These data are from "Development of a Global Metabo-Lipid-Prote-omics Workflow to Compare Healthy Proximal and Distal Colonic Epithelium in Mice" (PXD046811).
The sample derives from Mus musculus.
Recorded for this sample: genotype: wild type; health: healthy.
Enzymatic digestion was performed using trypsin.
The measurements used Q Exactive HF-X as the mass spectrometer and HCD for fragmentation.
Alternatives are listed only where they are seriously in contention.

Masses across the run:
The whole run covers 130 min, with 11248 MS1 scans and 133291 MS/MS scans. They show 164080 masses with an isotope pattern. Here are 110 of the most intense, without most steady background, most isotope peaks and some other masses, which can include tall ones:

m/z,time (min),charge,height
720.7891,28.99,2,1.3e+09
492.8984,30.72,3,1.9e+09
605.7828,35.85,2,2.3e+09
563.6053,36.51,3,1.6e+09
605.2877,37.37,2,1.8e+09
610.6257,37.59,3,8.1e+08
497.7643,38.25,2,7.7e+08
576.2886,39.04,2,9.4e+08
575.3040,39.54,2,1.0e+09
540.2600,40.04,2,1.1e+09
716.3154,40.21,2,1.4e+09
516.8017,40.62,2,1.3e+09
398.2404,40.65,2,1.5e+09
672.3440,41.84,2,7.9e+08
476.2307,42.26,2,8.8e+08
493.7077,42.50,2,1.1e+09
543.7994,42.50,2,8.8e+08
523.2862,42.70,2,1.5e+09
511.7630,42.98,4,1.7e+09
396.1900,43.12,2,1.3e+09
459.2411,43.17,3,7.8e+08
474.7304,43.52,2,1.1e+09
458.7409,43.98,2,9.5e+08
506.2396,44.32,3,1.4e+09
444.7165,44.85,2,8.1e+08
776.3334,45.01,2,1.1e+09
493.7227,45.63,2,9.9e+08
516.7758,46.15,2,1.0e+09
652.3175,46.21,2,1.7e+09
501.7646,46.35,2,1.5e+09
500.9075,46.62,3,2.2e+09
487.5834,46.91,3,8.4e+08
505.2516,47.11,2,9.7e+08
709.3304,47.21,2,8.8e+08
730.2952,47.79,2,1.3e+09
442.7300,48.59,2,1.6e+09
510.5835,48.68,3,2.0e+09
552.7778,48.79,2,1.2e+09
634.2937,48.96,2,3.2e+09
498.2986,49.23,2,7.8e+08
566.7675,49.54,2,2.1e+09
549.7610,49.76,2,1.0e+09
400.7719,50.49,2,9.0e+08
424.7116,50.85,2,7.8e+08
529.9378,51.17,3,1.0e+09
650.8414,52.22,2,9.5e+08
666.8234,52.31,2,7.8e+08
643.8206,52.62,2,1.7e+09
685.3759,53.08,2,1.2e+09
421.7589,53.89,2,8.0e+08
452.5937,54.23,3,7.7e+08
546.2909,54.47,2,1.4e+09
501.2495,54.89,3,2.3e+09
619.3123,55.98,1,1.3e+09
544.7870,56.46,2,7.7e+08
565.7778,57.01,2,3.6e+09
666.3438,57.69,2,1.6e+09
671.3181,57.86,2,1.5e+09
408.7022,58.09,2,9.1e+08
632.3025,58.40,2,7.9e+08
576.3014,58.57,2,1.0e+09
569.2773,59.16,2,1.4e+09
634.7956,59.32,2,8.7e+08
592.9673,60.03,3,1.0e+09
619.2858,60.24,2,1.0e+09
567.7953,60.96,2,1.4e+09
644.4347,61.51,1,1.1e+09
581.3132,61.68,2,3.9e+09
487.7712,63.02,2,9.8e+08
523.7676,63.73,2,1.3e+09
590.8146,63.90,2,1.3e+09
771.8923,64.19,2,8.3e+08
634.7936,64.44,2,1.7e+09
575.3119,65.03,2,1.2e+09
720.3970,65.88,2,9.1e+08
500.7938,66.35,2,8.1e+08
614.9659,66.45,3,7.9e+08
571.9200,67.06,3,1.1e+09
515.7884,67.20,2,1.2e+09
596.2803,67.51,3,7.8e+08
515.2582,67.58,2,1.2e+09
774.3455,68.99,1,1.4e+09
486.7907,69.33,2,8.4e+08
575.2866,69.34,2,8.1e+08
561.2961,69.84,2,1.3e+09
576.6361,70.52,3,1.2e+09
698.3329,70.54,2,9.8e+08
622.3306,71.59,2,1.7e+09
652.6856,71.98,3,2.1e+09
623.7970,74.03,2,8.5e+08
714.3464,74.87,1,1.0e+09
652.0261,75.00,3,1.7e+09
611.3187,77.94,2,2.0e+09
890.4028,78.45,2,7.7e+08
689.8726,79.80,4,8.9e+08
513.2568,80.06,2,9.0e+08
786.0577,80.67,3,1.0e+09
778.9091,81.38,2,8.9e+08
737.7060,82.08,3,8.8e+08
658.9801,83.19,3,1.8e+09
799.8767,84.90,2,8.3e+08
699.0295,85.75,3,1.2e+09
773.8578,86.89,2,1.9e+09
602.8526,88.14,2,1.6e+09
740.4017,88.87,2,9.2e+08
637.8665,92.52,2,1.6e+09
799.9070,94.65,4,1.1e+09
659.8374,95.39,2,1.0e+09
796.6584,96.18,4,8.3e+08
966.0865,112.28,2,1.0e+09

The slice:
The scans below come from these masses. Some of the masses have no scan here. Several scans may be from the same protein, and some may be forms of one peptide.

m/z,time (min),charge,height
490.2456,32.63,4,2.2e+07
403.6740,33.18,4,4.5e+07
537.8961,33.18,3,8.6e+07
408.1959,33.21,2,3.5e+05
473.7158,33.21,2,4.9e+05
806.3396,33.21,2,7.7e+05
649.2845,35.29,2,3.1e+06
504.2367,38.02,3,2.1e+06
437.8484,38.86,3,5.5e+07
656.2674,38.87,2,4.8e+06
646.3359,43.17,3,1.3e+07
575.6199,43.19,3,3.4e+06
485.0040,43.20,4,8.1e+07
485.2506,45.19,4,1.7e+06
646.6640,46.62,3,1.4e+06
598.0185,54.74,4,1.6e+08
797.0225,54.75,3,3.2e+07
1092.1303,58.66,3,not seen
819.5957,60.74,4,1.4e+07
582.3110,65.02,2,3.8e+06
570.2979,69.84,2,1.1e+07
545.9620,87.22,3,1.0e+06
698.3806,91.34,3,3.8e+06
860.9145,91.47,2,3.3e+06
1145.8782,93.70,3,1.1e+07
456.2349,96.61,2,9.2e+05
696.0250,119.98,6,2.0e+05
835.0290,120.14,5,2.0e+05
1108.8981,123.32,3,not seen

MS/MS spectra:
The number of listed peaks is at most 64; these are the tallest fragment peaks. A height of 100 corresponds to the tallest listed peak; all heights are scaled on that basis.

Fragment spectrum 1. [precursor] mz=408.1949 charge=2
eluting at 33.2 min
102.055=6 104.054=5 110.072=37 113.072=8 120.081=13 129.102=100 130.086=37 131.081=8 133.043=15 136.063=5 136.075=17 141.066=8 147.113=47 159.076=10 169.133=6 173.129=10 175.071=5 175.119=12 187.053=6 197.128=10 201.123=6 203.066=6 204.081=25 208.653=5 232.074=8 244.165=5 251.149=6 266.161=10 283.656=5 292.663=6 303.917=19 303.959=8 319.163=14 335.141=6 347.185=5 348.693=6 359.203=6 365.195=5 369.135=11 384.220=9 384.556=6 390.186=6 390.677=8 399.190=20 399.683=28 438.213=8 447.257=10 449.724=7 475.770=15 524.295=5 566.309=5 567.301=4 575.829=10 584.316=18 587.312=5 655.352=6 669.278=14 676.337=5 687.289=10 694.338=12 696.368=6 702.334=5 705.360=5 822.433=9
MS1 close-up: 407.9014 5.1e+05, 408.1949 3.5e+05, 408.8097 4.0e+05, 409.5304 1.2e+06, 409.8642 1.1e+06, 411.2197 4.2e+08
Rank 1: C[+57.0215]AHKGDK
How sure: probable
Protein: Mucin-2 (Fcgbp, E9Q9C6)
Peak labels: 110.072 -> immonium H | 129.102 -> y1-H2O | 130.086 -> y1-NH3 | 133.043 -> a1 | 147.113 -> y1 | 204.081 -> a2 | 232.074 -> b2 | 266.161 -> int(HK) | 283.656 -> y5-H2O++ | 292.663 -> y5++ | 319.163 -> y3 | 335.141 -> b6++ | 369.135 -> b3 | 399.190 -> precursor-H2O++ | 399.683 -> precursor-NH3++ | 438.213 -> int(HKGD) | 447.257 -> y4 | 566.309 -> y5-H2O | 584.316 -> y5 | 655.352 -> y6 | 669.278 -> b6

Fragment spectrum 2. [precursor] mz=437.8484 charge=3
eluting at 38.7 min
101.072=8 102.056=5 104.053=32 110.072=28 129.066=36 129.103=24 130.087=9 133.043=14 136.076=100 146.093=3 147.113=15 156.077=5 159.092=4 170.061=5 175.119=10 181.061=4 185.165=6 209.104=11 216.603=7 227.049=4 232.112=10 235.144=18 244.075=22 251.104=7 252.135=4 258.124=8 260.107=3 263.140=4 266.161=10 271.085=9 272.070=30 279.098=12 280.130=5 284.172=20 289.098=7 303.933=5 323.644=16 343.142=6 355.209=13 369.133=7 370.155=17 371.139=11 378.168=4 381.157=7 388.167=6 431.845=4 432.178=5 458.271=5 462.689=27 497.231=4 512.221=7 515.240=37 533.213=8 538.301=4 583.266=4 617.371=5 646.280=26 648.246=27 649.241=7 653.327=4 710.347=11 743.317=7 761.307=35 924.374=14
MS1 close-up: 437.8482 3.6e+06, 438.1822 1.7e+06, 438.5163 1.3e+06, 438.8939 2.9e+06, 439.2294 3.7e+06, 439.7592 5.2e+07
Rank 1: QC[+57.0215]VYDMC[+57.0215]AHK
How sure: confident
Protein: Mucin-2 (Fcgbp, E9Q9C6)
Peak labels: 101.072 -> a1 | 104.053 -> immonium M | 110.072 -> immonium H | 129.103 -> y1-H2O | 130.087 -> y1-NH3 | 133.043 -> immonium C(cam) | 136.076 -> immonium Y | 147.113 -> y1 | 209.104 -> int(AH) | 232.112 -> int(C[+57.0215]V-CO) | 235.144 -> int(VY-CO) | 251.104 -> int(YD-CO) | 258.124 -> y4++ | 260.107 -> int(C[+57.0215]V) | 263.140 -> int(VY) | 266.161 -> y2-H2O | 271.085 -> b2-H2O | 272.070 -> b2-NH3 | 279.098 -> int(YD) | 284.172 -> y2 | 289.098 -> b2 | 323.644 -> y5++ | 355.209 -> y3 | 369.133 -> int(C[+57.0215]AH) | 370.155 -> b3-H2O | 371.139 -> b3-NH3 | 378.168 -> int(VYD) | 381.157 -> y6++ | 388.167 -> b3 | 431.845 -> precursor-H2O+++ | 432.178 -> precursor-H2O+++ iso1 | 462.689 -> y7++ | 497.231 -> y4-H2O | 512.221 -> y8++ | 515.240 -> y4 | 646.280 -> y5 | 648.246 -> b5-H2O | 761.307 -> y6 | 924.374 -> y7

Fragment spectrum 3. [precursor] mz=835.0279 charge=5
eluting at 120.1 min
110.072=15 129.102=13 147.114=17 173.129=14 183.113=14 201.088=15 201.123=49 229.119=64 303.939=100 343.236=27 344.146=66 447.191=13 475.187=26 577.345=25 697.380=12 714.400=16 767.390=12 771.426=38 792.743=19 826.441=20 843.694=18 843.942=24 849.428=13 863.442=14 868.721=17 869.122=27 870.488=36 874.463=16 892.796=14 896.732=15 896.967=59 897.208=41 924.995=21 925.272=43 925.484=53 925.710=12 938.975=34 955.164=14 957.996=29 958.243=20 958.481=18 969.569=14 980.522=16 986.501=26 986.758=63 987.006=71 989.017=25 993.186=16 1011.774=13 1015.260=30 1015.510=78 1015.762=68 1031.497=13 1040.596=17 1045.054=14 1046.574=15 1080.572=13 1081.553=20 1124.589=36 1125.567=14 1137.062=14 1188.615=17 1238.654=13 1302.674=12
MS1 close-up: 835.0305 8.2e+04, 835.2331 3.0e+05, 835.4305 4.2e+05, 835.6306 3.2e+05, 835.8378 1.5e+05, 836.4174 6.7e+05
Rank 1: IDDMLNVSGHLLSTAEVESALVEHEAVAEAAVVGHPHPVK
How sure: probable
Protein: Acetyl-coenzyme A synthetase, cytoplasmic (Acss2, Q9QXG4)
Peak labels: 110.072 -> immonium H | 129.102 -> y1-H2O | 147.114 -> y1 | 201.123 -> a2 | 229.119 -> b2 | 343.236 -> y3 | 344.146 -> b3 | 447.191 -> a4 | 475.187 -> b4 | 577.345 -> y5 | 697.380 -> y6-NH3 | 714.400 -> y6 | 771.426 -> y7 | 792.743 -> y23+++ | 870.488 -> y8 | 874.463 -> y17++ | 938.975 -> y18++ | 955.164 -> y28+++ | 969.569 -> y9 | 1040.596 -> y10 | 1045.054 -> y20++ | 1080.572 -> y21++ | 1188.615 -> y23++ | 1302.674 -> y25++

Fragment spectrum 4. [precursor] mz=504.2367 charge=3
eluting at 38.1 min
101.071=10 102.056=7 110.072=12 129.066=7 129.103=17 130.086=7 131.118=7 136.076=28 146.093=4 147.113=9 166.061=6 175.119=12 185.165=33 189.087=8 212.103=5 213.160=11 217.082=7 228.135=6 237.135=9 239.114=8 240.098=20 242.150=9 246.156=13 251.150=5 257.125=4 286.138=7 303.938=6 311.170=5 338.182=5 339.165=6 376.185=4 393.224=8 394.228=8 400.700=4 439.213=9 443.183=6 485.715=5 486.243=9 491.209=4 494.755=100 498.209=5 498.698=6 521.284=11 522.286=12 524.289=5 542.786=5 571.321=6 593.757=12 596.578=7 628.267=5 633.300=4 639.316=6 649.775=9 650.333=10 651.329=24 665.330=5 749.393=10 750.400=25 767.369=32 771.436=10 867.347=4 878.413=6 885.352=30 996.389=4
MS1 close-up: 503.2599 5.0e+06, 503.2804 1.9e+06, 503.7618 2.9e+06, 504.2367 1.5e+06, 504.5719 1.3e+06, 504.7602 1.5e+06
Rank 1: VLADVQPC[+57.0215]HDNDK
How sure: confident
Protein: Mucin-2 (Fcgbp, E9Q9C6) (or a close relative)
Peak labels: 101.071 -> immonium Q | 110.072 -> immonium H | 129.103 -> y1-H2O | 130.086 -> y1-NH3 | 147.113 -> y1 | 185.165 -> a2 | 213.160 -> b2 | 286.138 -> int(ADV) | 376.185 -> y3 | 443.183 -> y7++ | 491.209 -> y4 | 498.209 -> y8-H2O++ | 498.698 -> y8-NH3++ | 628.267 -> y5 | 649.775 -> y11++ | 867.347 -> y7-H2O | 885.352 -> y7 | 996.389 -> y8-NH3

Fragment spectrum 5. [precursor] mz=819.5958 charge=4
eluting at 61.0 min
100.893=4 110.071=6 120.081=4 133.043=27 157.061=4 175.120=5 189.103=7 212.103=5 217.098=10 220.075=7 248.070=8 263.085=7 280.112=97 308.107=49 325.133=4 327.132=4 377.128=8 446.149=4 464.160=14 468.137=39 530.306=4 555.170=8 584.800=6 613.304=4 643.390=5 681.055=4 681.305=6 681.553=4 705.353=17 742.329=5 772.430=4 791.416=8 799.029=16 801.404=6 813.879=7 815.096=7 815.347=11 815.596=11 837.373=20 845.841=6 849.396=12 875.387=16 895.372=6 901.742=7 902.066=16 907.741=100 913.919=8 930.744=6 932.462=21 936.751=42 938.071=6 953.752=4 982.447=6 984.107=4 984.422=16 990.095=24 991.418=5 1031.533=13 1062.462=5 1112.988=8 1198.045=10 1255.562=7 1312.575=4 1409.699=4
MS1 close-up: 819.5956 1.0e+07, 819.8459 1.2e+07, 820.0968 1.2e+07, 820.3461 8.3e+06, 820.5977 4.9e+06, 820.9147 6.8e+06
Rank 1: C[+57.0215]FC[+57.0215]SPNN[+0.9840]GLTC[+57.0215]HEAGC[+57.0215]PSGHVC[+57.0215]EIQAGVR
How sure: probable
Lower-ranked matches: C[+57.0215]FC[+57.0215]SPN[+0.9840]NGLTC[+57.0215]HEAGC[+57.0215]PSGHVC[+57.0215]EIQAGVR (unlikely)
Too few site-determining ions to place the modification firmly.
Protein: Mucin-2 (Fcgbp, E9Q9C6)
Peak labels (top candidate): 110.071 -> immonium H | 120.081 -> immonium F | 133.043 -> a1 | 175.120 -> y1 | 212.103 -> int(PN) | 220.075 -> int(C[+57.0215]S-CO) | 248.070 -> int(C[+57.0215]S) | 280.112 -> a2 | 308.107 -> b2 | 327.132 -> int(PNN[+0.9840]) | 468.137 -> b3 | 530.306 -> y5 | 555.170 -> b4 | 584.800 -> y10++ | 643.390 -> y6 | 705.353 -> y13++ | 742.329 -> y20+++ | 772.430 -> y7 | 799.029 -> y22+++ | 813.879 -> y15++ | 815.096 -> precursor-H2O++++ | 815.347 -> precursor-H2O++++ iso1 | 815.596 -> precursor-H2O++++ iso2 | 837.373 -> y23+++ | 849.396 -> y16++ | 875.387 -> y24+++ | 907.741 -> y25+++ | 913.919 -> y17++ | 932.462 -> y8 | 936.751 -> y26+++ | 982.447 -> y18++ | 990.095 -> y27+++ | 1031.533 -> y9 | 1062.462 -> y19++ | 1112.988 -> y20++ | 1198.045 -> y22++ | 1255.562 -> y23++ | 1312.575 -> y24++ | 1409.699 -> y13

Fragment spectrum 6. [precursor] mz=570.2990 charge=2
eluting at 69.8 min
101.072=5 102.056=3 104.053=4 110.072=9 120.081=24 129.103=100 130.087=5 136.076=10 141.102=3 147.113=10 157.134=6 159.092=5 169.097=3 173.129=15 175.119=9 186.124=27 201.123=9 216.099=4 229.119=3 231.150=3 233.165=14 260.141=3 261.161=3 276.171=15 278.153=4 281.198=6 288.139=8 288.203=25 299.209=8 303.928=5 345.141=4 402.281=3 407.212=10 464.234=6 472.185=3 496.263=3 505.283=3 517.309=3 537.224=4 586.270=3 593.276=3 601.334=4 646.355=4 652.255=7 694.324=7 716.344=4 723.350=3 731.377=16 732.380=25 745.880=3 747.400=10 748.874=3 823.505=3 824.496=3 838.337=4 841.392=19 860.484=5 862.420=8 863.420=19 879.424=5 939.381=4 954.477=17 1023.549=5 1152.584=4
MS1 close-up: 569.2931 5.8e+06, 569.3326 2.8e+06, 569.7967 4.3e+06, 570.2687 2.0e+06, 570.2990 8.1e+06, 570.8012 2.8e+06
Rank 1: GKIFTEWMK
How sure: confident
Protein: Acetyl-coenzyme A synthetase, cytoplasmic (Acss2, Q9QXG4)
Peak labels: 102.056 -> immonium E | 104.053 -> immonium M | 120.081 -> immonium F | 129.103 -> y1-H2O | 130.087 -> y1-NH3 | 147.113 -> y1 | 159.092 -> immonium W | 169.097 -> b2-NH3 | 186.124 -> b2 | 260.141 -> y2-H2O | 278.153 -> y2 | 281.198 -> b3-H2O | 288.139 -> y4-H2O++ | 299.209 -> b3 | 464.234 -> y3 | 593.276 -> y4 | 694.324 -> y5 | 841.392 -> y6 | 954.477 -> y7
Looks chimeric with: FKMPEMNIK (2+), giving 276.171 -> b2 | 407.212 -> b3 | 505.283 -> y4 | 731.377 -> y6 | 862.420 -> y7

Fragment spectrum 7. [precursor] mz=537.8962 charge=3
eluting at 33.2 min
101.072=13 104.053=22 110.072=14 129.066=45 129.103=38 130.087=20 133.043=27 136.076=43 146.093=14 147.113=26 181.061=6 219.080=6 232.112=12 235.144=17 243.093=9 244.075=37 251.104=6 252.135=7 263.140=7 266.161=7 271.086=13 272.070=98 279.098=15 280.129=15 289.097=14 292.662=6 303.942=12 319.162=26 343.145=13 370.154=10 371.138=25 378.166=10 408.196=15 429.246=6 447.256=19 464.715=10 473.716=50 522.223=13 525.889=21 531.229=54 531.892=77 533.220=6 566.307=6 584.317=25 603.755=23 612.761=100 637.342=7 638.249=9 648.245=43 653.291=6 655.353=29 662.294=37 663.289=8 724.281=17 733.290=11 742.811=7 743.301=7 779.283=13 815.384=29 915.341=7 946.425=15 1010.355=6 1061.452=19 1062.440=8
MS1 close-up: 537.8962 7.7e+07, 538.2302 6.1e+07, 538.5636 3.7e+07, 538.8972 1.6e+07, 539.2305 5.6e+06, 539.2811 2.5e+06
Against scan 2, the neutral mass is about 300.14 Da heavier. The peaks in common include scan 2's b2 and y1. Moved by the same mass, divided by the ion's charge: scan 2's y2 to 584.317 (y5 here), y3 to 655.353 (y6 here), y4 to 815.384 (y7 here), y4++ to 408.196 (y7++ here), y5 to 946.425 (y8 here).
Rank 1: QC[+57.0215]VYDMC[+57.0215]AHKGDK
How sure: confident
Protein: Mucin-2 (Fcgbp, E9Q9C6)
Peak labels: 101.072 -> a1 | 104.053 -> immonium M | 110.072 -> immonium H | 129.103 -> y1-H2O | 130.087 -> y1-NH3 | 133.043 -> immonium C(cam) | 136.076 -> immonium Y | 147.113 -> y1 | 235.144 -> int(VY-CO) | 251.104 -> int(YD-CO) | 263.140 -> int(VY) | 266.161 -> int(HK) | 271.086 -> b2-H2O | 272.070 -> b2-NH3 | 279.098 -> int(YD) | 289.097 -> b2 | 292.662 -> y5++ | 319.162 -> y3 | 370.154 -> b3-H2O | 371.138 -> b3-NH3 | 378.166 -> int(VYD) | 408.196 -> y7++ | 429.246 -> y4-H2O | 447.256 -> y4 | 464.715 -> y8-H2O++ | 473.716 -> y8++ | 522.223 -> y9-H2O++ | 531.229 -> y9++ | 531.892 -> precursor-H2O+++ | 533.220 -> b4-H2O | 566.307 -> y5-H2O | 584.317 -> y5 | 603.755 -> y10-H2O++ | 612.761 -> y10++ | 637.342 -> y6-H2O | 648.245 -> b5-H2O | 653.291 -> y11-H2O++ | 655.353 -> y6 | 662.294 -> y11++ | 724.281 -> b12-H2O++ | 733.290 -> b12++ | 779.283 -> b6-H2O | 815.384 -> y7 | 946.425 -> y8 | 1010.355 -> b8-H2O | 1061.452 -> y9

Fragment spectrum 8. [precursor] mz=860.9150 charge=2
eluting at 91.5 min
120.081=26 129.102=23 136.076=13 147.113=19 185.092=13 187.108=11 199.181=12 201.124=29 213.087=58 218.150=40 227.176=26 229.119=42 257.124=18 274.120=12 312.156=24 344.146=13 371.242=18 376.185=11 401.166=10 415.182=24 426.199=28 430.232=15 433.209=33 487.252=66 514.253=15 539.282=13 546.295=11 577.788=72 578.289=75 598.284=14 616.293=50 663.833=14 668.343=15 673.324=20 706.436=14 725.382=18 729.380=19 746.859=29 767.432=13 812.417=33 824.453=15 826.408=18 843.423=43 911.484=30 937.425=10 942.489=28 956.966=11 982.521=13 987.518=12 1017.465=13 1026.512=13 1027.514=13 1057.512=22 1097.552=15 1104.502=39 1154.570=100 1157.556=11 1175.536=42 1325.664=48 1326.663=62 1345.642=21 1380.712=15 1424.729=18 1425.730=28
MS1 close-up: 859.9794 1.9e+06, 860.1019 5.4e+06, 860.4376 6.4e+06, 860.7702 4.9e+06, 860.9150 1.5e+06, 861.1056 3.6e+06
Rank 1: DLFGLASSEHDLSMAK
How sure: confident
Protein: DCC-interacting protein 13-beta (Appl2, Q8K3G9)
Peak labels: 120.081 -> immonium F | 129.102 -> y1-H2O | 147.113 -> y1 | 201.124 -> a2 | 218.150 -> y2 | 229.119 -> b2 | 376.185 -> b3 | 433.209 -> b4 | 546.295 -> b5 | 673.324 -> y13++ | 746.859 -> y14++ | 1017.465 -> y9 | 1104.502 -> y10 | 1175.536 -> y11 | 1345.642 -> y13

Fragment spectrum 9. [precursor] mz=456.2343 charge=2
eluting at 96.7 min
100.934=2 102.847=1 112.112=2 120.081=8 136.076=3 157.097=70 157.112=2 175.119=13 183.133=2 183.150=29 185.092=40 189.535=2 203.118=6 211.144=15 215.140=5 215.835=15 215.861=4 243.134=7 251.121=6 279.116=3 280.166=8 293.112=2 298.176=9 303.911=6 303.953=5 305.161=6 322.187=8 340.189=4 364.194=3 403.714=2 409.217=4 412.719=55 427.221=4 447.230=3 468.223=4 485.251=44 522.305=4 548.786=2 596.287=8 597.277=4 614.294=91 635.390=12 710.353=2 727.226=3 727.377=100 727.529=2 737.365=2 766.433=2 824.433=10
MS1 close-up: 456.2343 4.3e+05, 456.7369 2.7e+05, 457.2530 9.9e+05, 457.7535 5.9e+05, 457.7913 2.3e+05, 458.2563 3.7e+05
Rank 1: SPLEYFR
How sure: confident
Protein: Mucin-2 (Fcgbp, E9Q9C6)
Peak labels: 120.081 -> immonium F | 136.076 -> immonium Y | 157.097 -> a2 | 175.119 -> y1 | 183.150 -> int(PL-CO) | 185.092 -> b2 | 211.144 -> int(PL) | 215.140 -> int(LE-CO) | 243.134 -> int(LE) | 280.166 -> b3-H2O | 293.112 -> int(EY) | 298.176 -> b3 | 305.161 -> y2-NH3 | 322.187 -> y2 | 340.189 -> int(PLE) | 364.194 -> y5++ | 403.714 -> y6-H2O++ | 412.719 -> y6++ | 427.221 -> b4 | 447.230 -> precursor-H2O++ | 468.223 -> y3-NH3 | 485.251 -> y3 | 596.287 -> y4-H2O | 614.294 -> y4 | 710.353 -> y5-NH3 | 727.377 -> y5 | 824.433 -> y6

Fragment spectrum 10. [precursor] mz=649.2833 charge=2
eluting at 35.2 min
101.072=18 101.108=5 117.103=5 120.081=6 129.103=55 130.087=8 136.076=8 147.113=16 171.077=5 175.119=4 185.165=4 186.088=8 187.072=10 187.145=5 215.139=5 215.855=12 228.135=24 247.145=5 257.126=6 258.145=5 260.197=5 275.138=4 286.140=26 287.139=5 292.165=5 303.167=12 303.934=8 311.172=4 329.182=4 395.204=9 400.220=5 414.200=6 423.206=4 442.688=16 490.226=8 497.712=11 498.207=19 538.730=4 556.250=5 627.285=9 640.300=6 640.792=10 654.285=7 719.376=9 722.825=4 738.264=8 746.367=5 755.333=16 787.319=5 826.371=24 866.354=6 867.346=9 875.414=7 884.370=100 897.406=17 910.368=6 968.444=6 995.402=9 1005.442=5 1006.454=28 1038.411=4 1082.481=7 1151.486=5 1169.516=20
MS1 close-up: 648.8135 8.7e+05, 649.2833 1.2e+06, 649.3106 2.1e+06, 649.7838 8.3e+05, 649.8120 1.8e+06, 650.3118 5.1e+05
Rank 1: ADVQPC[+57.0215]HNNDK
How sure: confident
Protein: Mucin-2 (Fcgbp, E9Q9C6)
Peak labels: 101.072 -> immonium Q | 101.108 -> immonium K | 129.103 -> y1-H2O | 130.087 -> y1-NH3 | 147.113 -> y1 | 187.072 -> b2 | 258.145 -> a3 | 286.140 -> b3 | 414.200 -> b4 | 442.688 -> y7++ | 490.226 -> y4 | 497.712 -> y8-H2O++ | 498.207 -> y8-NH3++ | 556.250 -> y9++ | 627.285 -> y5 | 738.264 -> int(PC[+57.0215]HNND) | 787.319 -> y6 | 866.354 -> y7-H2O | 867.346 -> y7-NH3 | 884.370 -> y7 | 995.402 -> y8-NH3

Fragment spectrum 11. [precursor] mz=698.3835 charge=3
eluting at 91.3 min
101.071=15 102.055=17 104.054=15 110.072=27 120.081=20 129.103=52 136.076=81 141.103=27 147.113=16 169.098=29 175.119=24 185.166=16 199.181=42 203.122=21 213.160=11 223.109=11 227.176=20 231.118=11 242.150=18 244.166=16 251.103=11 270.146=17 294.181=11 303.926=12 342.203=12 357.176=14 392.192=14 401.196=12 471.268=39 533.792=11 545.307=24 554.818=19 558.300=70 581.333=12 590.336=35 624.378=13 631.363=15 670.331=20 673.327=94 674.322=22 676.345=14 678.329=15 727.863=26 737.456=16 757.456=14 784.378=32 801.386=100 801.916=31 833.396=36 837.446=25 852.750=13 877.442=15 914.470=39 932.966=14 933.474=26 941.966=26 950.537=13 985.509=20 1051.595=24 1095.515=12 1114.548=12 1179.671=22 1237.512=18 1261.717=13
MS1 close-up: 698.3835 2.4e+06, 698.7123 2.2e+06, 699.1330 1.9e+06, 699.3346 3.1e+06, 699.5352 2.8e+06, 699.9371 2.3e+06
Rank 1: PAVDKLLLEEALQDSPQAR
How sure: confident
Protein: DCC-interacting protein 13-beta (Appl2, Q8K3G9)
Peak labels: 101.071 -> immonium Q | 102.055 -> immonium E | 141.103 -> a2 | 169.098 -> b2 | 175.119 -> y1 | 357.176 -> int(LQD) | 392.192 -> y7-H2O++ | 401.196 -> y7++ | 471.268 -> y4 | 554.818 -> b10++ | 558.300 -> y5 | 581.333 -> b11-H2O++ | 590.336 -> b11++ | 624.378 -> b6 | 670.331 -> y12-NH3++ | 673.327 -> y6 | 737.456 -> b7 | 801.386 -> y7 | 914.470 -> y8 | 985.509 -> y9 | 1114.548 -> y10 | 1179.671 -> b11
Looks chimeric with: HSQFIGYPITLYLEKER (3+), giving 833.396 -> b7 | 837.446 -> y6 | 950.537 -> y7 | 1261.717 -> y10

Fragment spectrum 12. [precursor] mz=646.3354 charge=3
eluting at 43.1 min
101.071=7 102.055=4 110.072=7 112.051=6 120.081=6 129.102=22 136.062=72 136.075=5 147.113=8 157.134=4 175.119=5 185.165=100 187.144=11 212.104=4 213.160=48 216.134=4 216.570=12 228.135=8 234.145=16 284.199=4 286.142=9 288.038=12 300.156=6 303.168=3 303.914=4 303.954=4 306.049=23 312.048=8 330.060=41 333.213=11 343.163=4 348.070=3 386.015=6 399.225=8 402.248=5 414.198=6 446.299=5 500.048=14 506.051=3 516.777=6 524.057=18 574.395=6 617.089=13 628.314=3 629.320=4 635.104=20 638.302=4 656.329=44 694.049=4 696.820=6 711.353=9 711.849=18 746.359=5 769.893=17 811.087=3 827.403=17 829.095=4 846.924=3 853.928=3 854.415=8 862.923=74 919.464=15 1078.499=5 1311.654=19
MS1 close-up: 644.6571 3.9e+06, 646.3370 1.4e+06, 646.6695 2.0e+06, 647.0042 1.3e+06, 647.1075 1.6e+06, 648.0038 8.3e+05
Rank 1: VLADVQPC[+57.0215]HNNDKIVSK
How sure: confident
Protein: Mucin-2 (Fcgbp, E9Q9C6)
Peak labels: 101.071 -> immonium Q | 110.072 -> immonium H | 129.102 -> y1-H2O | 147.113 -> y1 | 185.165 -> a2 | 213.160 -> b2 | 216.134 -> y2-H2O | 228.135 -> int(VQ) | 234.145 -> y2 | 284.199 -> b3 | 286.142 -> int(ADV) | 300.156 -> int(LAD) | 333.213 -> y3 | 343.163 -> int(DVQ) | 399.225 -> b4 | 414.198 -> int(ADVQ) | 446.299 -> y4 | 574.395 -> y5 | 656.329 -> y11++ | 711.353 -> y12-H2O++ | 711.849 -> y12-NH3++ | 746.359 -> b13++ | 769.893 -> y13++ | 827.403 -> y14++ | 853.928 -> y15-H2O++ | 854.415 -> y15-NH3++ | 862.923 -> y15++ | 919.464 -> y16++ | 1311.654 -> y11

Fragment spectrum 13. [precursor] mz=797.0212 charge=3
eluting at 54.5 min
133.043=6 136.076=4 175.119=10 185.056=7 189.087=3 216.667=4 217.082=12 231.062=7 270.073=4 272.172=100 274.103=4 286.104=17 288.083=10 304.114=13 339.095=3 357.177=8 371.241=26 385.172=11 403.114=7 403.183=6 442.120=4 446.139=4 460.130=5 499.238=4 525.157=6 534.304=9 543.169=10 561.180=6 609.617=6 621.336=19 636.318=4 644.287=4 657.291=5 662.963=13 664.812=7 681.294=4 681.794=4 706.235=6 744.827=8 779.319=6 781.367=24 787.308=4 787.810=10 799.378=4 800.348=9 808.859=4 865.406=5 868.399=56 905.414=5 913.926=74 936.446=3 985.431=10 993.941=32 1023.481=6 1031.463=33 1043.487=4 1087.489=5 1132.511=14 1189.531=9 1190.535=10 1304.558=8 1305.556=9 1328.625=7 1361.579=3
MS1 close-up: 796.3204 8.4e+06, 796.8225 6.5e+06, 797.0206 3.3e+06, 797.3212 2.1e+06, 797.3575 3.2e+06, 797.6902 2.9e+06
Rank 1: TDSVC[+57.0215]PLQC[+57.0215]PAHSHYSIC[+57.0215]TR
How sure: confident
Protein: Mucin-2 (Fcgbp, E9Q9C6)
Peak labels: 133.043 -> immonium C(cam) | 136.076 -> immonium Y | 175.119 -> y1 | 189.087 -> a2 | 217.082 -> b2 | 286.104 -> b3-H2O | 304.114 -> b3 | 385.172 -> b4-H2O | 403.183 -> b4 | 499.238 -> int(C[+57.0215]PLQ) | 636.318 -> y5 | 664.812 -> y11++ | 744.827 -> y12++ | 781.367 -> y6-H2O | 799.378 -> y6 | 800.348 -> y13-NH3++ | 808.859 -> y13++ | 865.406 -> y14++ | 905.414 -> y15-NH3++ | 913.926 -> y15++ | 936.446 -> y7 | 985.431 -> y16-NH3++ | 993.941 -> y16++ | 1023.481 -> y8 | 1043.487 -> y17++ | 1328.625 -> y11

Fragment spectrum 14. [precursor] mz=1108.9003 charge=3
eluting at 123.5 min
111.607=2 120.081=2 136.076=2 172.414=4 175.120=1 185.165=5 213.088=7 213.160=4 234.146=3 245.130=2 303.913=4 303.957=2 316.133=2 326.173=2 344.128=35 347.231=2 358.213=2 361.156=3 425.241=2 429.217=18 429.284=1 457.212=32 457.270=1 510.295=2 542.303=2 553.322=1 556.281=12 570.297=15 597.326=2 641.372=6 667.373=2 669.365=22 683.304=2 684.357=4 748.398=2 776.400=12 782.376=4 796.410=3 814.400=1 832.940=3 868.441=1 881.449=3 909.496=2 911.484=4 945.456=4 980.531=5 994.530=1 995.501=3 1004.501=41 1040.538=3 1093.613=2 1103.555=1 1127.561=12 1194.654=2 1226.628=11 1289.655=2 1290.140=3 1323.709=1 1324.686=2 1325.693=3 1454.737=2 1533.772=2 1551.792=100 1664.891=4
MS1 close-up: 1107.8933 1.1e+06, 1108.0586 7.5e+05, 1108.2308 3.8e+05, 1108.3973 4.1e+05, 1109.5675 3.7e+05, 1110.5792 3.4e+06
Rank 1: FPLYNLGFGNNLNYNFLETLALENHGLAR
How sure: probable
Protein: Inter-alpha-trypsin inhibitor heavy chain H3 (Itih3, Q61704)
Peak labels: 120.081 -> immonium F | 136.076 -> immonium Y | 175.120 -> y1 | 245.130 -> b2 | 358.213 -> b3 | 553.322 -> y5 | 667.373 -> y6 | 748.398 -> b6 | 796.410 -> y7 | 909.496 -> y8 | 980.531 -> y9 | 1093.613 -> y10 | 1194.654 -> y11 | 1323.709 -> y12

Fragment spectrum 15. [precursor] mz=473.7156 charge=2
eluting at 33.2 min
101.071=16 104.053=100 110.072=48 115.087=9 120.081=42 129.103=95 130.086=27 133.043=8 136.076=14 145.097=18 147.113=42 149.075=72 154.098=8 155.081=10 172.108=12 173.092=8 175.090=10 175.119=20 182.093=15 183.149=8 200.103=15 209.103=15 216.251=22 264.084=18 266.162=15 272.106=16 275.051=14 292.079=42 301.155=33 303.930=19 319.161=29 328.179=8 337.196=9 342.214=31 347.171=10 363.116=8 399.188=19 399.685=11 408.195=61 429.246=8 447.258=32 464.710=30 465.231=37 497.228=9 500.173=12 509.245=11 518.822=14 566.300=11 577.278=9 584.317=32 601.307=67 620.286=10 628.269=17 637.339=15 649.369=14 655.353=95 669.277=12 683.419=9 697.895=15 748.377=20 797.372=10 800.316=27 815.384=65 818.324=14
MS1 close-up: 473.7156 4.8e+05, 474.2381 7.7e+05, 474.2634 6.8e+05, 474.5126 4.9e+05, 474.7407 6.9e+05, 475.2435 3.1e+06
Against scan 1, the neutral mass is about 131.04 Da heavier. The two peak together, so the shorter may have broken off the longer in the ion source. Recurring here: that scan's y1, y3, y4, y5 and y6. Shifted by that mass: that scan's b2 to 363.116 (b3 here), b3 to 500.173 (b4 here), b6 to 800.316 (b7 here).
Rank 1: MC[+57.0215]AHKGDK
How sure: confident
Protein: Mucin-2 (Fcgbp, E9Q9C6)
Peak labels: 104.053 -> immonium M | 110.072 -> immonium H | 129.103 -> y1-H2O | 130.086 -> y1-NH3 | 133.043 -> immonium C(cam) | 147.113 -> y1 | 209.103 -> int(AH) | 264.084 -> a2 | 266.162 -> int(HK) | 292.079 -> b2 | 319.161 -> y3 | 328.179 -> y6++ | 337.196 -> int(AHK) | 363.116 -> b3 | 399.188 -> y7-H2O++ | 399.685 -> y7-NH3++ | 408.195 -> y7++ | 429.246 -> y4-H2O | 447.258 -> y4 | 464.710 -> precursor-H2O++ | 497.228 -> int(C[+57.0215]AHK) | 500.173 -> b4 | 566.300 -> y5-H2O | 584.317 -> y5 | 628.269 -> b5 | 637.339 -> y6-H2O | 655.353 -> y6 | 797.372 -> y7-H2O | 800.316 -> b7 | 815.384 -> y7

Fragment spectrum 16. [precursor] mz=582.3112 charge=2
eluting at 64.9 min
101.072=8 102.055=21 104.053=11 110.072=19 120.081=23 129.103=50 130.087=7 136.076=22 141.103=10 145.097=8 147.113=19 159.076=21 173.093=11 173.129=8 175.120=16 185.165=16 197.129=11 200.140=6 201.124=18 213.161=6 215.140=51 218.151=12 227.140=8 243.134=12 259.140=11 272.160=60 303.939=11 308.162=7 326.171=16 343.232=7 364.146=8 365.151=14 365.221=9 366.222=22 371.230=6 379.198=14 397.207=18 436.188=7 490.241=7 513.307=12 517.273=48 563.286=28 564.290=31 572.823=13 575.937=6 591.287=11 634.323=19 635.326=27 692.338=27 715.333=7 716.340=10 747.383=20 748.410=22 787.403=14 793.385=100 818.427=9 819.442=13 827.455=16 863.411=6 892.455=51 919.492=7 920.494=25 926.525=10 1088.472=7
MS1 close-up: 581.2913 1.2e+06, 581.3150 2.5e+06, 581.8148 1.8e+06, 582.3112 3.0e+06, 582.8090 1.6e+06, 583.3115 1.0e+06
Rank 1: TGLVTTTWER
How sure: probable
Protein: DCC-interacting protein 13-beta (Appl2, Q8K3G9)
Peak labels: 102.055 -> immonium E | 159.076 -> b2 | 175.120 -> y1 | 272.160 -> b3 | 343.232 -> a4 | 371.230 -> b4 | 490.241 -> y3 | 591.287 -> y4 | 692.338 -> y5 | 793.385 -> y6 | 892.455 -> y7

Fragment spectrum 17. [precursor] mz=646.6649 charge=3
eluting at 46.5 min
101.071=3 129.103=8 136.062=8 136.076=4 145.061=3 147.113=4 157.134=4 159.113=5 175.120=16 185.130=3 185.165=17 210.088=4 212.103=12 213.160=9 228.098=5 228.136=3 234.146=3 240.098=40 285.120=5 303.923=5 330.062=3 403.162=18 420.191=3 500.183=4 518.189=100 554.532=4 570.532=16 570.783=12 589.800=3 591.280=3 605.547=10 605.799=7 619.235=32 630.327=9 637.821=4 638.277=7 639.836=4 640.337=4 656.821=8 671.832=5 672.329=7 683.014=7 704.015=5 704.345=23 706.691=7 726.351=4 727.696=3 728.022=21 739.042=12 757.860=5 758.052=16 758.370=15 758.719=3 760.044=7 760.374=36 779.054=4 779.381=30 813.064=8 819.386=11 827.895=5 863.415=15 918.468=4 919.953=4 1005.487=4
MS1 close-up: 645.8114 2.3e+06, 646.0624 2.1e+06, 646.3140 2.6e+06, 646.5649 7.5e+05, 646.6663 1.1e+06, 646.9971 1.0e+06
Relative to scan 4, the neutral mass is about 427.28 Da heavier. The peaks in common include that scan's b2 and y1. Moved by the same mass, divided by the ion's charge: that scan's y7++ to 656.821 (y11++ here), y11++ to 863.415 (y15++ here).
Rank 1: VLADVQPC[+57.0215]HDNDKIVSK
How sure: probable
Protein: Mucin-2 (Fcgbp, E9Q9C6) (or a close relative)
Peak labels: 101.071 -> immonium Q | 129.103 -> y1-H2O | 147.113 -> y1 | 185.165 -> a2 | 213.160 -> b2 | 234.146 -> y2 | 656.821 -> y11++ | 819.386 -> y14-NH3++ | 827.895 -> y14++ | 863.415 -> y15++ | 919.953 -> y16++

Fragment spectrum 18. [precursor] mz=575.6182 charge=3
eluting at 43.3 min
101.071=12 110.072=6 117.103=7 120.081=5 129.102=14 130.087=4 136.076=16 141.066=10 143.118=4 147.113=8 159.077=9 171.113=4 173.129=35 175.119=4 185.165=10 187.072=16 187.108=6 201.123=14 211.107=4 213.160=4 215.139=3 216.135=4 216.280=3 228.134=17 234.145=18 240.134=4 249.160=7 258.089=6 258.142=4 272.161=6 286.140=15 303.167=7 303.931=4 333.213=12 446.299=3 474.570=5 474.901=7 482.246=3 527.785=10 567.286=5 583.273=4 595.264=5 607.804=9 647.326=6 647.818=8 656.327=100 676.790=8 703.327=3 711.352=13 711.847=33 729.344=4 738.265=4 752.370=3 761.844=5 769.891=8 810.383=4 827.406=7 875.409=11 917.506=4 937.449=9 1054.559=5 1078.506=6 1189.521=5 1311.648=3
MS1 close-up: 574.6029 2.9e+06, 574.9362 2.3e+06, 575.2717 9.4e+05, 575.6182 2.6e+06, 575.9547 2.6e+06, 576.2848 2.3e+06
Relative to scan 12, the neutral mass is about 212.15 Da lighter. The two peak together, so the shorter may have broken off the longer in the ion source. Shared peaks include that scan's y1, y2, y3, y4, y11, y11++, y13++ and y14++. Moved by the same mass: that scan's b4 to 187.072 (b2 here).
Rank 1: ADVQPC[+57.0215]HNNDKIVSK
How sure: confident
Protein: Mucin-2 (Fcgbp, E9Q9C6)
Peak labels: 101.071 -> immonium Q | 110.072 -> immonium H | 129.102 -> y1-H2O | 130.087 -> y1-NH3 | 147.113 -> y1 | 159.077 -> a2 | 185.165 -> int(IV-CO) | 187.072 -> b2 | 187.108 -> int(VS) | 213.160 -> int(IV) | 215.139 -> y4-NH3++ | 216.135 -> y2-H2O | 228.134 -> int(VQ) | 234.145 -> y2 | 258.089 -> int(PC[+57.0215]) | 258.142 -> a3 | 286.140 -> b3 | 333.213 -> y3 | 446.299 -> y4 | 527.785 -> y9++ | 607.804 -> y10++ | 647.326 -> y11-H2O++ | 647.818 -> y11-NH3++ | 656.327 -> y11++ | 711.352 -> y12-H2O++ | 711.847 -> y12-NH3++ | 738.265 -> int(PC[+57.0215]HNND) | 769.891 -> y13++ | 827.406 -> y14++ | 917.506 -> y8 | 1054.559 -> y9 | 1311.648 -> y11

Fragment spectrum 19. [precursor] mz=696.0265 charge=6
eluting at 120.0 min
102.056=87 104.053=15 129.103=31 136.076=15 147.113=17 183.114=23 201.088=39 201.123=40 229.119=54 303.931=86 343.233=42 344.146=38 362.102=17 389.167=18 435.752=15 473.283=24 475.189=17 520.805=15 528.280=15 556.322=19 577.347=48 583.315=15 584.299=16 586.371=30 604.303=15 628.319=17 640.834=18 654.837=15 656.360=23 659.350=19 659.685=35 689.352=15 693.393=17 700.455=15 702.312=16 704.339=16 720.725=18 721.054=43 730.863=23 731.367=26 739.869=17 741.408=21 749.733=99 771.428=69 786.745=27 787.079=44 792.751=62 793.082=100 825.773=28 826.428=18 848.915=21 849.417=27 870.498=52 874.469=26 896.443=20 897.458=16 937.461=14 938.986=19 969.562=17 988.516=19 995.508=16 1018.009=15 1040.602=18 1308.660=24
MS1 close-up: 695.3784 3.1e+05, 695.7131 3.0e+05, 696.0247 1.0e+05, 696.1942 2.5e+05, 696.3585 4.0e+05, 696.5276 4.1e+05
Same neutral mass as scan 3, at another charge and at about the same time. The peaks in common include scan 3's y5, y7, y8, y9, y10, y17++, y18++ and y23+++.
Rank 1: IDDMLNVSGHLLSTAEVESALVEHEAVAEAAVVGHPHPVK
How sure: confident
Protein: Acetyl-coenzyme A synthetase, cytoplasmic (Acss2, Q9QXG4)
Peak labels: 102.056 -> immonium E | 104.053 -> immonium M | 129.103 -> y1-H2O | 147.113 -> y1 | 201.088 -> int(AE) | 201.123 -> a2 | 229.119 -> b2 | 343.233 -> y3 | 344.146 -> b3 | 362.102 -> int(DDM) | 389.167 -> int(STAE) | 435.752 -> y8++ | 475.189 -> b4 | 520.805 -> y10++ | 556.322 -> y11++ | 577.347 -> y5 | 583.315 -> y17+++ | 654.837 -> b12++ | 656.360 -> y13++ | 659.350 -> y19+++ | 659.685 -> y19+++ iso1 | 689.352 -> b13-H2O++ | 702.312 -> b6 | 720.725 -> y21+++ | 721.054 -> y21+++ iso1 | 739.869 -> b14-H2O++ | 741.408 -> y15++ | 749.733 -> y22+++ | 771.428 -> y7 | 792.751 -> y23+++ | 793.082 -> y23+++ iso1 | 825.773 -> y24+++ | 848.915 -> b16++ | 849.417 -> b16++ iso1 | 870.498 -> y8 | 874.469 -> y17++ | 938.986 -> y18++ | 969.562 -> y9 | 988.516 -> y19++ | 1040.602 -> y10 | 1308.660 -> b12

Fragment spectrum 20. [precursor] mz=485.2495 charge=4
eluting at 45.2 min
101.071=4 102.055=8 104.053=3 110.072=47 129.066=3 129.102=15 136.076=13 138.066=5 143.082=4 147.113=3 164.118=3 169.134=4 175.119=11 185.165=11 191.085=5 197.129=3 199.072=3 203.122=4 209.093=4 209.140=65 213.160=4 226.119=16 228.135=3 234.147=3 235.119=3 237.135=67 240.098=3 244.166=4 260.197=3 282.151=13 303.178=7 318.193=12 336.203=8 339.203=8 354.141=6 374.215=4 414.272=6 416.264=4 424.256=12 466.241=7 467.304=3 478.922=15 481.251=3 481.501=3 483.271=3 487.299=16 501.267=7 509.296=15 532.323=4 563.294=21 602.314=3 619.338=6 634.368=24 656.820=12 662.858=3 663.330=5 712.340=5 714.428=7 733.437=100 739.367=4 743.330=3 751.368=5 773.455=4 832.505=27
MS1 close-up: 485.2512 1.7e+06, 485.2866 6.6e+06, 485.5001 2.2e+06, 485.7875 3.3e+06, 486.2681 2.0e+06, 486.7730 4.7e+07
The same neutral mass as scan 17, at another charge. Recurring here: that scan's b2, y1, y2 and y11++.
Rank 1: VLADVQPC[+57.0215]HDNDKIVSK
How sure: probable
Protein: Mucin-2 (Fcgbp, E9Q9C6) (or a close relative)
Peak labels: 101.071 -> immonium Q | 110.072 -> immonium H | 129.102 -> y1-H2O | 147.113 -> y1 | 185.165 -> a2 | 213.160 -> b2 | 234.147 -> y2 | 336.203 -> y6-H2O++ | 656.820 -> y11++ | 712.340 -> y12-NH3++
Looks chimeric with: HVVFIAQR (2+), giving 175.119 -> y1 | 237.135 -> b2 | 303.178 -> y2 | 374.215 -> y3 | 483.271 -> b4 | 487.299 -> y4 | 634.368 -> y5 | 733.437 -> y6 | 832.505 -> y7

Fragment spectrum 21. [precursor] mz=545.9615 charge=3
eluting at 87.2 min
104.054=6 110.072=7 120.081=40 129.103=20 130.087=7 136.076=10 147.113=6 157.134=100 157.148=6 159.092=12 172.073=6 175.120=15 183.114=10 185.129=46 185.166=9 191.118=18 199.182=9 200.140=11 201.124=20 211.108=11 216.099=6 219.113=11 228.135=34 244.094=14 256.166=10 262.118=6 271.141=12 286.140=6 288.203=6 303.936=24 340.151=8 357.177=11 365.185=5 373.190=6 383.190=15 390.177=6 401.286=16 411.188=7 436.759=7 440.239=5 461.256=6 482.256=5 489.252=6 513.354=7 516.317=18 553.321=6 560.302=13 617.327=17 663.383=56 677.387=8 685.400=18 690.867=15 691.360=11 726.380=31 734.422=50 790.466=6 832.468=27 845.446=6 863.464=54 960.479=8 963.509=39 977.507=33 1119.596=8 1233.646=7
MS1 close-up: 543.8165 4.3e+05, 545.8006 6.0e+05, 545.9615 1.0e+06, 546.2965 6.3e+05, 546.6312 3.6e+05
Rank 1: ALAFNGVMFGDRPLK
How sure: confident
Protein: Isoform 2 of Splicing regulatory glutamine/lysine-rich protein 1 (Srek1, Q8BZX4-2) (or a close relative)
Peak labels: 104.054 -> immonium M | 120.081 -> immonium F | 129.103 -> y1-H2O | 130.087 -> y1-NH3 | 147.113 -> y1 | 157.134 -> a2 | 185.129 -> b2 | 256.166 -> b3 | 271.141 -> int(NGV) | 390.177 -> int(AFNG) | 482.256 -> y8++ | 513.354 -> y4 | 560.302 -> y10++ | 617.327 -> y11++ | 685.400 -> y6 | 690.867 -> y12++ | 726.380 -> y13++ | 832.468 -> y7 | 963.509 -> y8 | 1119.596 -> y10 | 1233.646 -> y11
Looks chimeric with: INEAFDLLR (2+), giving 175.120 -> y1 | 228.135 -> b2 | 288.203 -> y2 | 357.177 -> b3 | 401.286 -> y3 | 516.317 -> y4 | 663.383 -> y5 | 734.422 -> y6 | 863.464 -> y7 | 977.507 -> y8

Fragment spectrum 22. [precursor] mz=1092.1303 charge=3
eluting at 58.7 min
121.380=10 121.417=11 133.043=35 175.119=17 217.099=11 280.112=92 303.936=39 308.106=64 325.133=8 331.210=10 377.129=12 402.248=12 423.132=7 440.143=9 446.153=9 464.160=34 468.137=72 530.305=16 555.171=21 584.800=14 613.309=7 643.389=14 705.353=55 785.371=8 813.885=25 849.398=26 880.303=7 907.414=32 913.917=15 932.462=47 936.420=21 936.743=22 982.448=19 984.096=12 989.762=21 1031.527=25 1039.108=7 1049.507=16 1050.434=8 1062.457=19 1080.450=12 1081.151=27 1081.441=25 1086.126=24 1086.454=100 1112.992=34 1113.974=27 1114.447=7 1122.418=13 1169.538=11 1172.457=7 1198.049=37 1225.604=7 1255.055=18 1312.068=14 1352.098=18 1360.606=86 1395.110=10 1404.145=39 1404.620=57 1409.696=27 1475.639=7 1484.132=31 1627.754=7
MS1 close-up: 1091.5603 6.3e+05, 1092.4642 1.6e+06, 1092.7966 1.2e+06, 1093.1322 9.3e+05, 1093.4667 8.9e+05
Compared with scan 5, this peptide measures about 0.99 Da lighter. Recurring here: scan 5's y13++, y15++, y16++, y17++, y18++, y19++, y20++ and y22++. Moved by the same mass, divided by the ion's charge: scan 5's y23++ to 1255.055, y24++ to 1312.068, y26+++ to 936.420, y27+++ to 989.762.
Rank 1: C[+57.0215]FC[+57.0215]SPNNGLTC[+57.0215]HEAGC[+57.0215]PSGHVC[+57.0215]EIQAGVR
How sure: confident
Protein: Mucin-2 (Fcgbp, E9Q9C6)
Peak labels: 133.043 -> a1 | 175.119 -> y1 | 280.112 -> a2 | 308.106 -> b2 | 331.210 -> y3 | 402.248 -> y4 | 440.143 -> a3 | 468.137 -> b3 | 530.305 -> y5 | 555.171 -> b4 | 584.800 -> y10++ | 613.309 -> y11++ | 643.389 -> y6 | 705.353 -> y13++ | 785.371 -> y14++ | 813.885 -> y15++ | 849.398 -> y16++ | 880.303 -> b7 | 913.917 -> y17++ | 932.462 -> y8 | 936.420 -> y26+++ | 982.448 -> y18++ | 989.762 -> y27+++ | 1031.527 -> y9 | 1050.434 -> b9 | 1062.457 -> y19++ | 1086.126 -> precursor-H2O+++ | 1086.454 -> precursor-NH3+++ | 1112.992 -> y20++ | 1122.418 -> b20++ | 1169.538 -> y21++ | 1198.049 -> y22++ | 1225.604 -> y11 | 1255.055 -> y23++ | 1312.068 -> y24++ | 1352.098 -> y25-NH3++ | 1360.606 -> y25++ | 1395.110 -> y26-H2O++ | 1404.145 -> y26++ | 1409.696 -> y13 | 1475.639 -> y27-NH3++ | 1484.132 -> y27++

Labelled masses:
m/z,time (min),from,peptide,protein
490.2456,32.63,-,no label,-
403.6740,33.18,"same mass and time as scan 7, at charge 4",QC[+57.0215]VYDMC[+57.0215]AHKGDK,Fcgbp
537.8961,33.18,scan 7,QC[+57.0215]VYDMC[+57.0215]AHKGDK,Fcgbp
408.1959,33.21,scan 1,C[+57.0215]AHKGDK,Fcgbp
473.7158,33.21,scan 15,MC[+57.0215]AHKGDK,Fcgbp
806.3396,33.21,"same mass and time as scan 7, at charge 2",QC[+57.0215]VYDMC[+57.0215]AHKGDK,Fcgbp
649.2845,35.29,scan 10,ADVQPC[+57.0215]HNNDK,Fcgbp
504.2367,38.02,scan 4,VLADVQPC[+57.0215]HDNDK,Fcgbp (or a close relative)
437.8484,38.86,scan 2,QC[+57.0215]VYDMC[+57.0215]AHK,Fcgbp
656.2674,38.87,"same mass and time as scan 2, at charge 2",QC[+57.0215]VYDMC[+57.0215]AHK,Fcgbp
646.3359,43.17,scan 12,VLADVQPC[+57.0215]HNNDKIVSK,Fcgbp
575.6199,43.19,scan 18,ADVQPC[+57.0215]HNNDKIVSK,Fcgbp
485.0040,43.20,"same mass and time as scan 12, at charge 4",VLADVQPC[+57.0215]HNNDKIVSK,Fcgbp
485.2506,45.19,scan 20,VLADVQPC[+57.0215]HDNDKIVSK,Fcgbp (or a close relative)
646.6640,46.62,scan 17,VLADVQPC[+57.0215]HDNDKIVSK,Fcgbp (or a close relative)
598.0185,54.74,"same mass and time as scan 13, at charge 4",TDSVC[+57.0215]PLQC[+57.0215]PAHSHYSIC[+57.0215]TR,Fcgbp
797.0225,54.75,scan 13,TDSVC[+57.0215]PLQC[+57.0215]PAHSHYSIC[+57.0215]TR,Fcgbp
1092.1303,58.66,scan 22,C[+57.0215]FC[+57.0215]SPNNGLTC[+57.0215]HEAGC[+57.0215]PSGHVC[+57.0215]EIQAGVR,Fcgbp
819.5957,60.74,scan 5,C[+57.0215]FC[+57.0215]SPNN[+0.9840]GLTC[+57.0215]HEAGC[+57.0215]PSGHVC[+57.0215]EIQAGVR (site uncertain),Fcgbp
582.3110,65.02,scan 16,TGLVTTTWER,Appl2
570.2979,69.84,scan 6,GKIFTEWMK,Acss2
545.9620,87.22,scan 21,ALAFNGVMFGDRPLK,Srek1 (or a close relative)
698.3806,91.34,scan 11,PAVDKLLLEEALQDSPQAR,Appl2
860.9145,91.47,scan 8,DLFGLASSEHDLSMAK,Appl2
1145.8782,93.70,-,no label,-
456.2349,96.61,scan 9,SPLEYFR,Fcgbp
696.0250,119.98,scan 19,IDDMLNVSGHLLSTAEVESALVEHEAVAEAAVVGHPHPVK,Acss2
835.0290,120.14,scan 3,IDDMLNVSGHLLSTAEVESALVEHEAVAEAAVVGHPHPVK,Acss2
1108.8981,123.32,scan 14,FPLYNLGFGNNLNYNFLETLALENHGLAR,Itih3

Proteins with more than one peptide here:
- Scans 1, 2, 4, 5, 7, 9, 10, 12, 13, 15, 17, 18, 20 and 22: 12 peptides of Mucin-2 (Fcgbp, E9Q9C6). These scans cover residues 2246-2265, 2291-2310, 2376-2404 and 2455-2471 of its 2583 residues. 2 of the peptides could also come from a close relative.
- Scans 3, 6 and 19: 2 peptides of Acetyl-coenzyme A synthetase, cytoplasmic (Acss2, Q9QXG4). These scans cover residues 89-97 and 568-607 of its 701 residues.
- Scans 8, 11 and 16: 3 peptides of DCC-interacting protein 13-beta (Appl2, Q8K3G9). These scans cover residues 2-20, 131-146 and 290-299 of its 662 residues.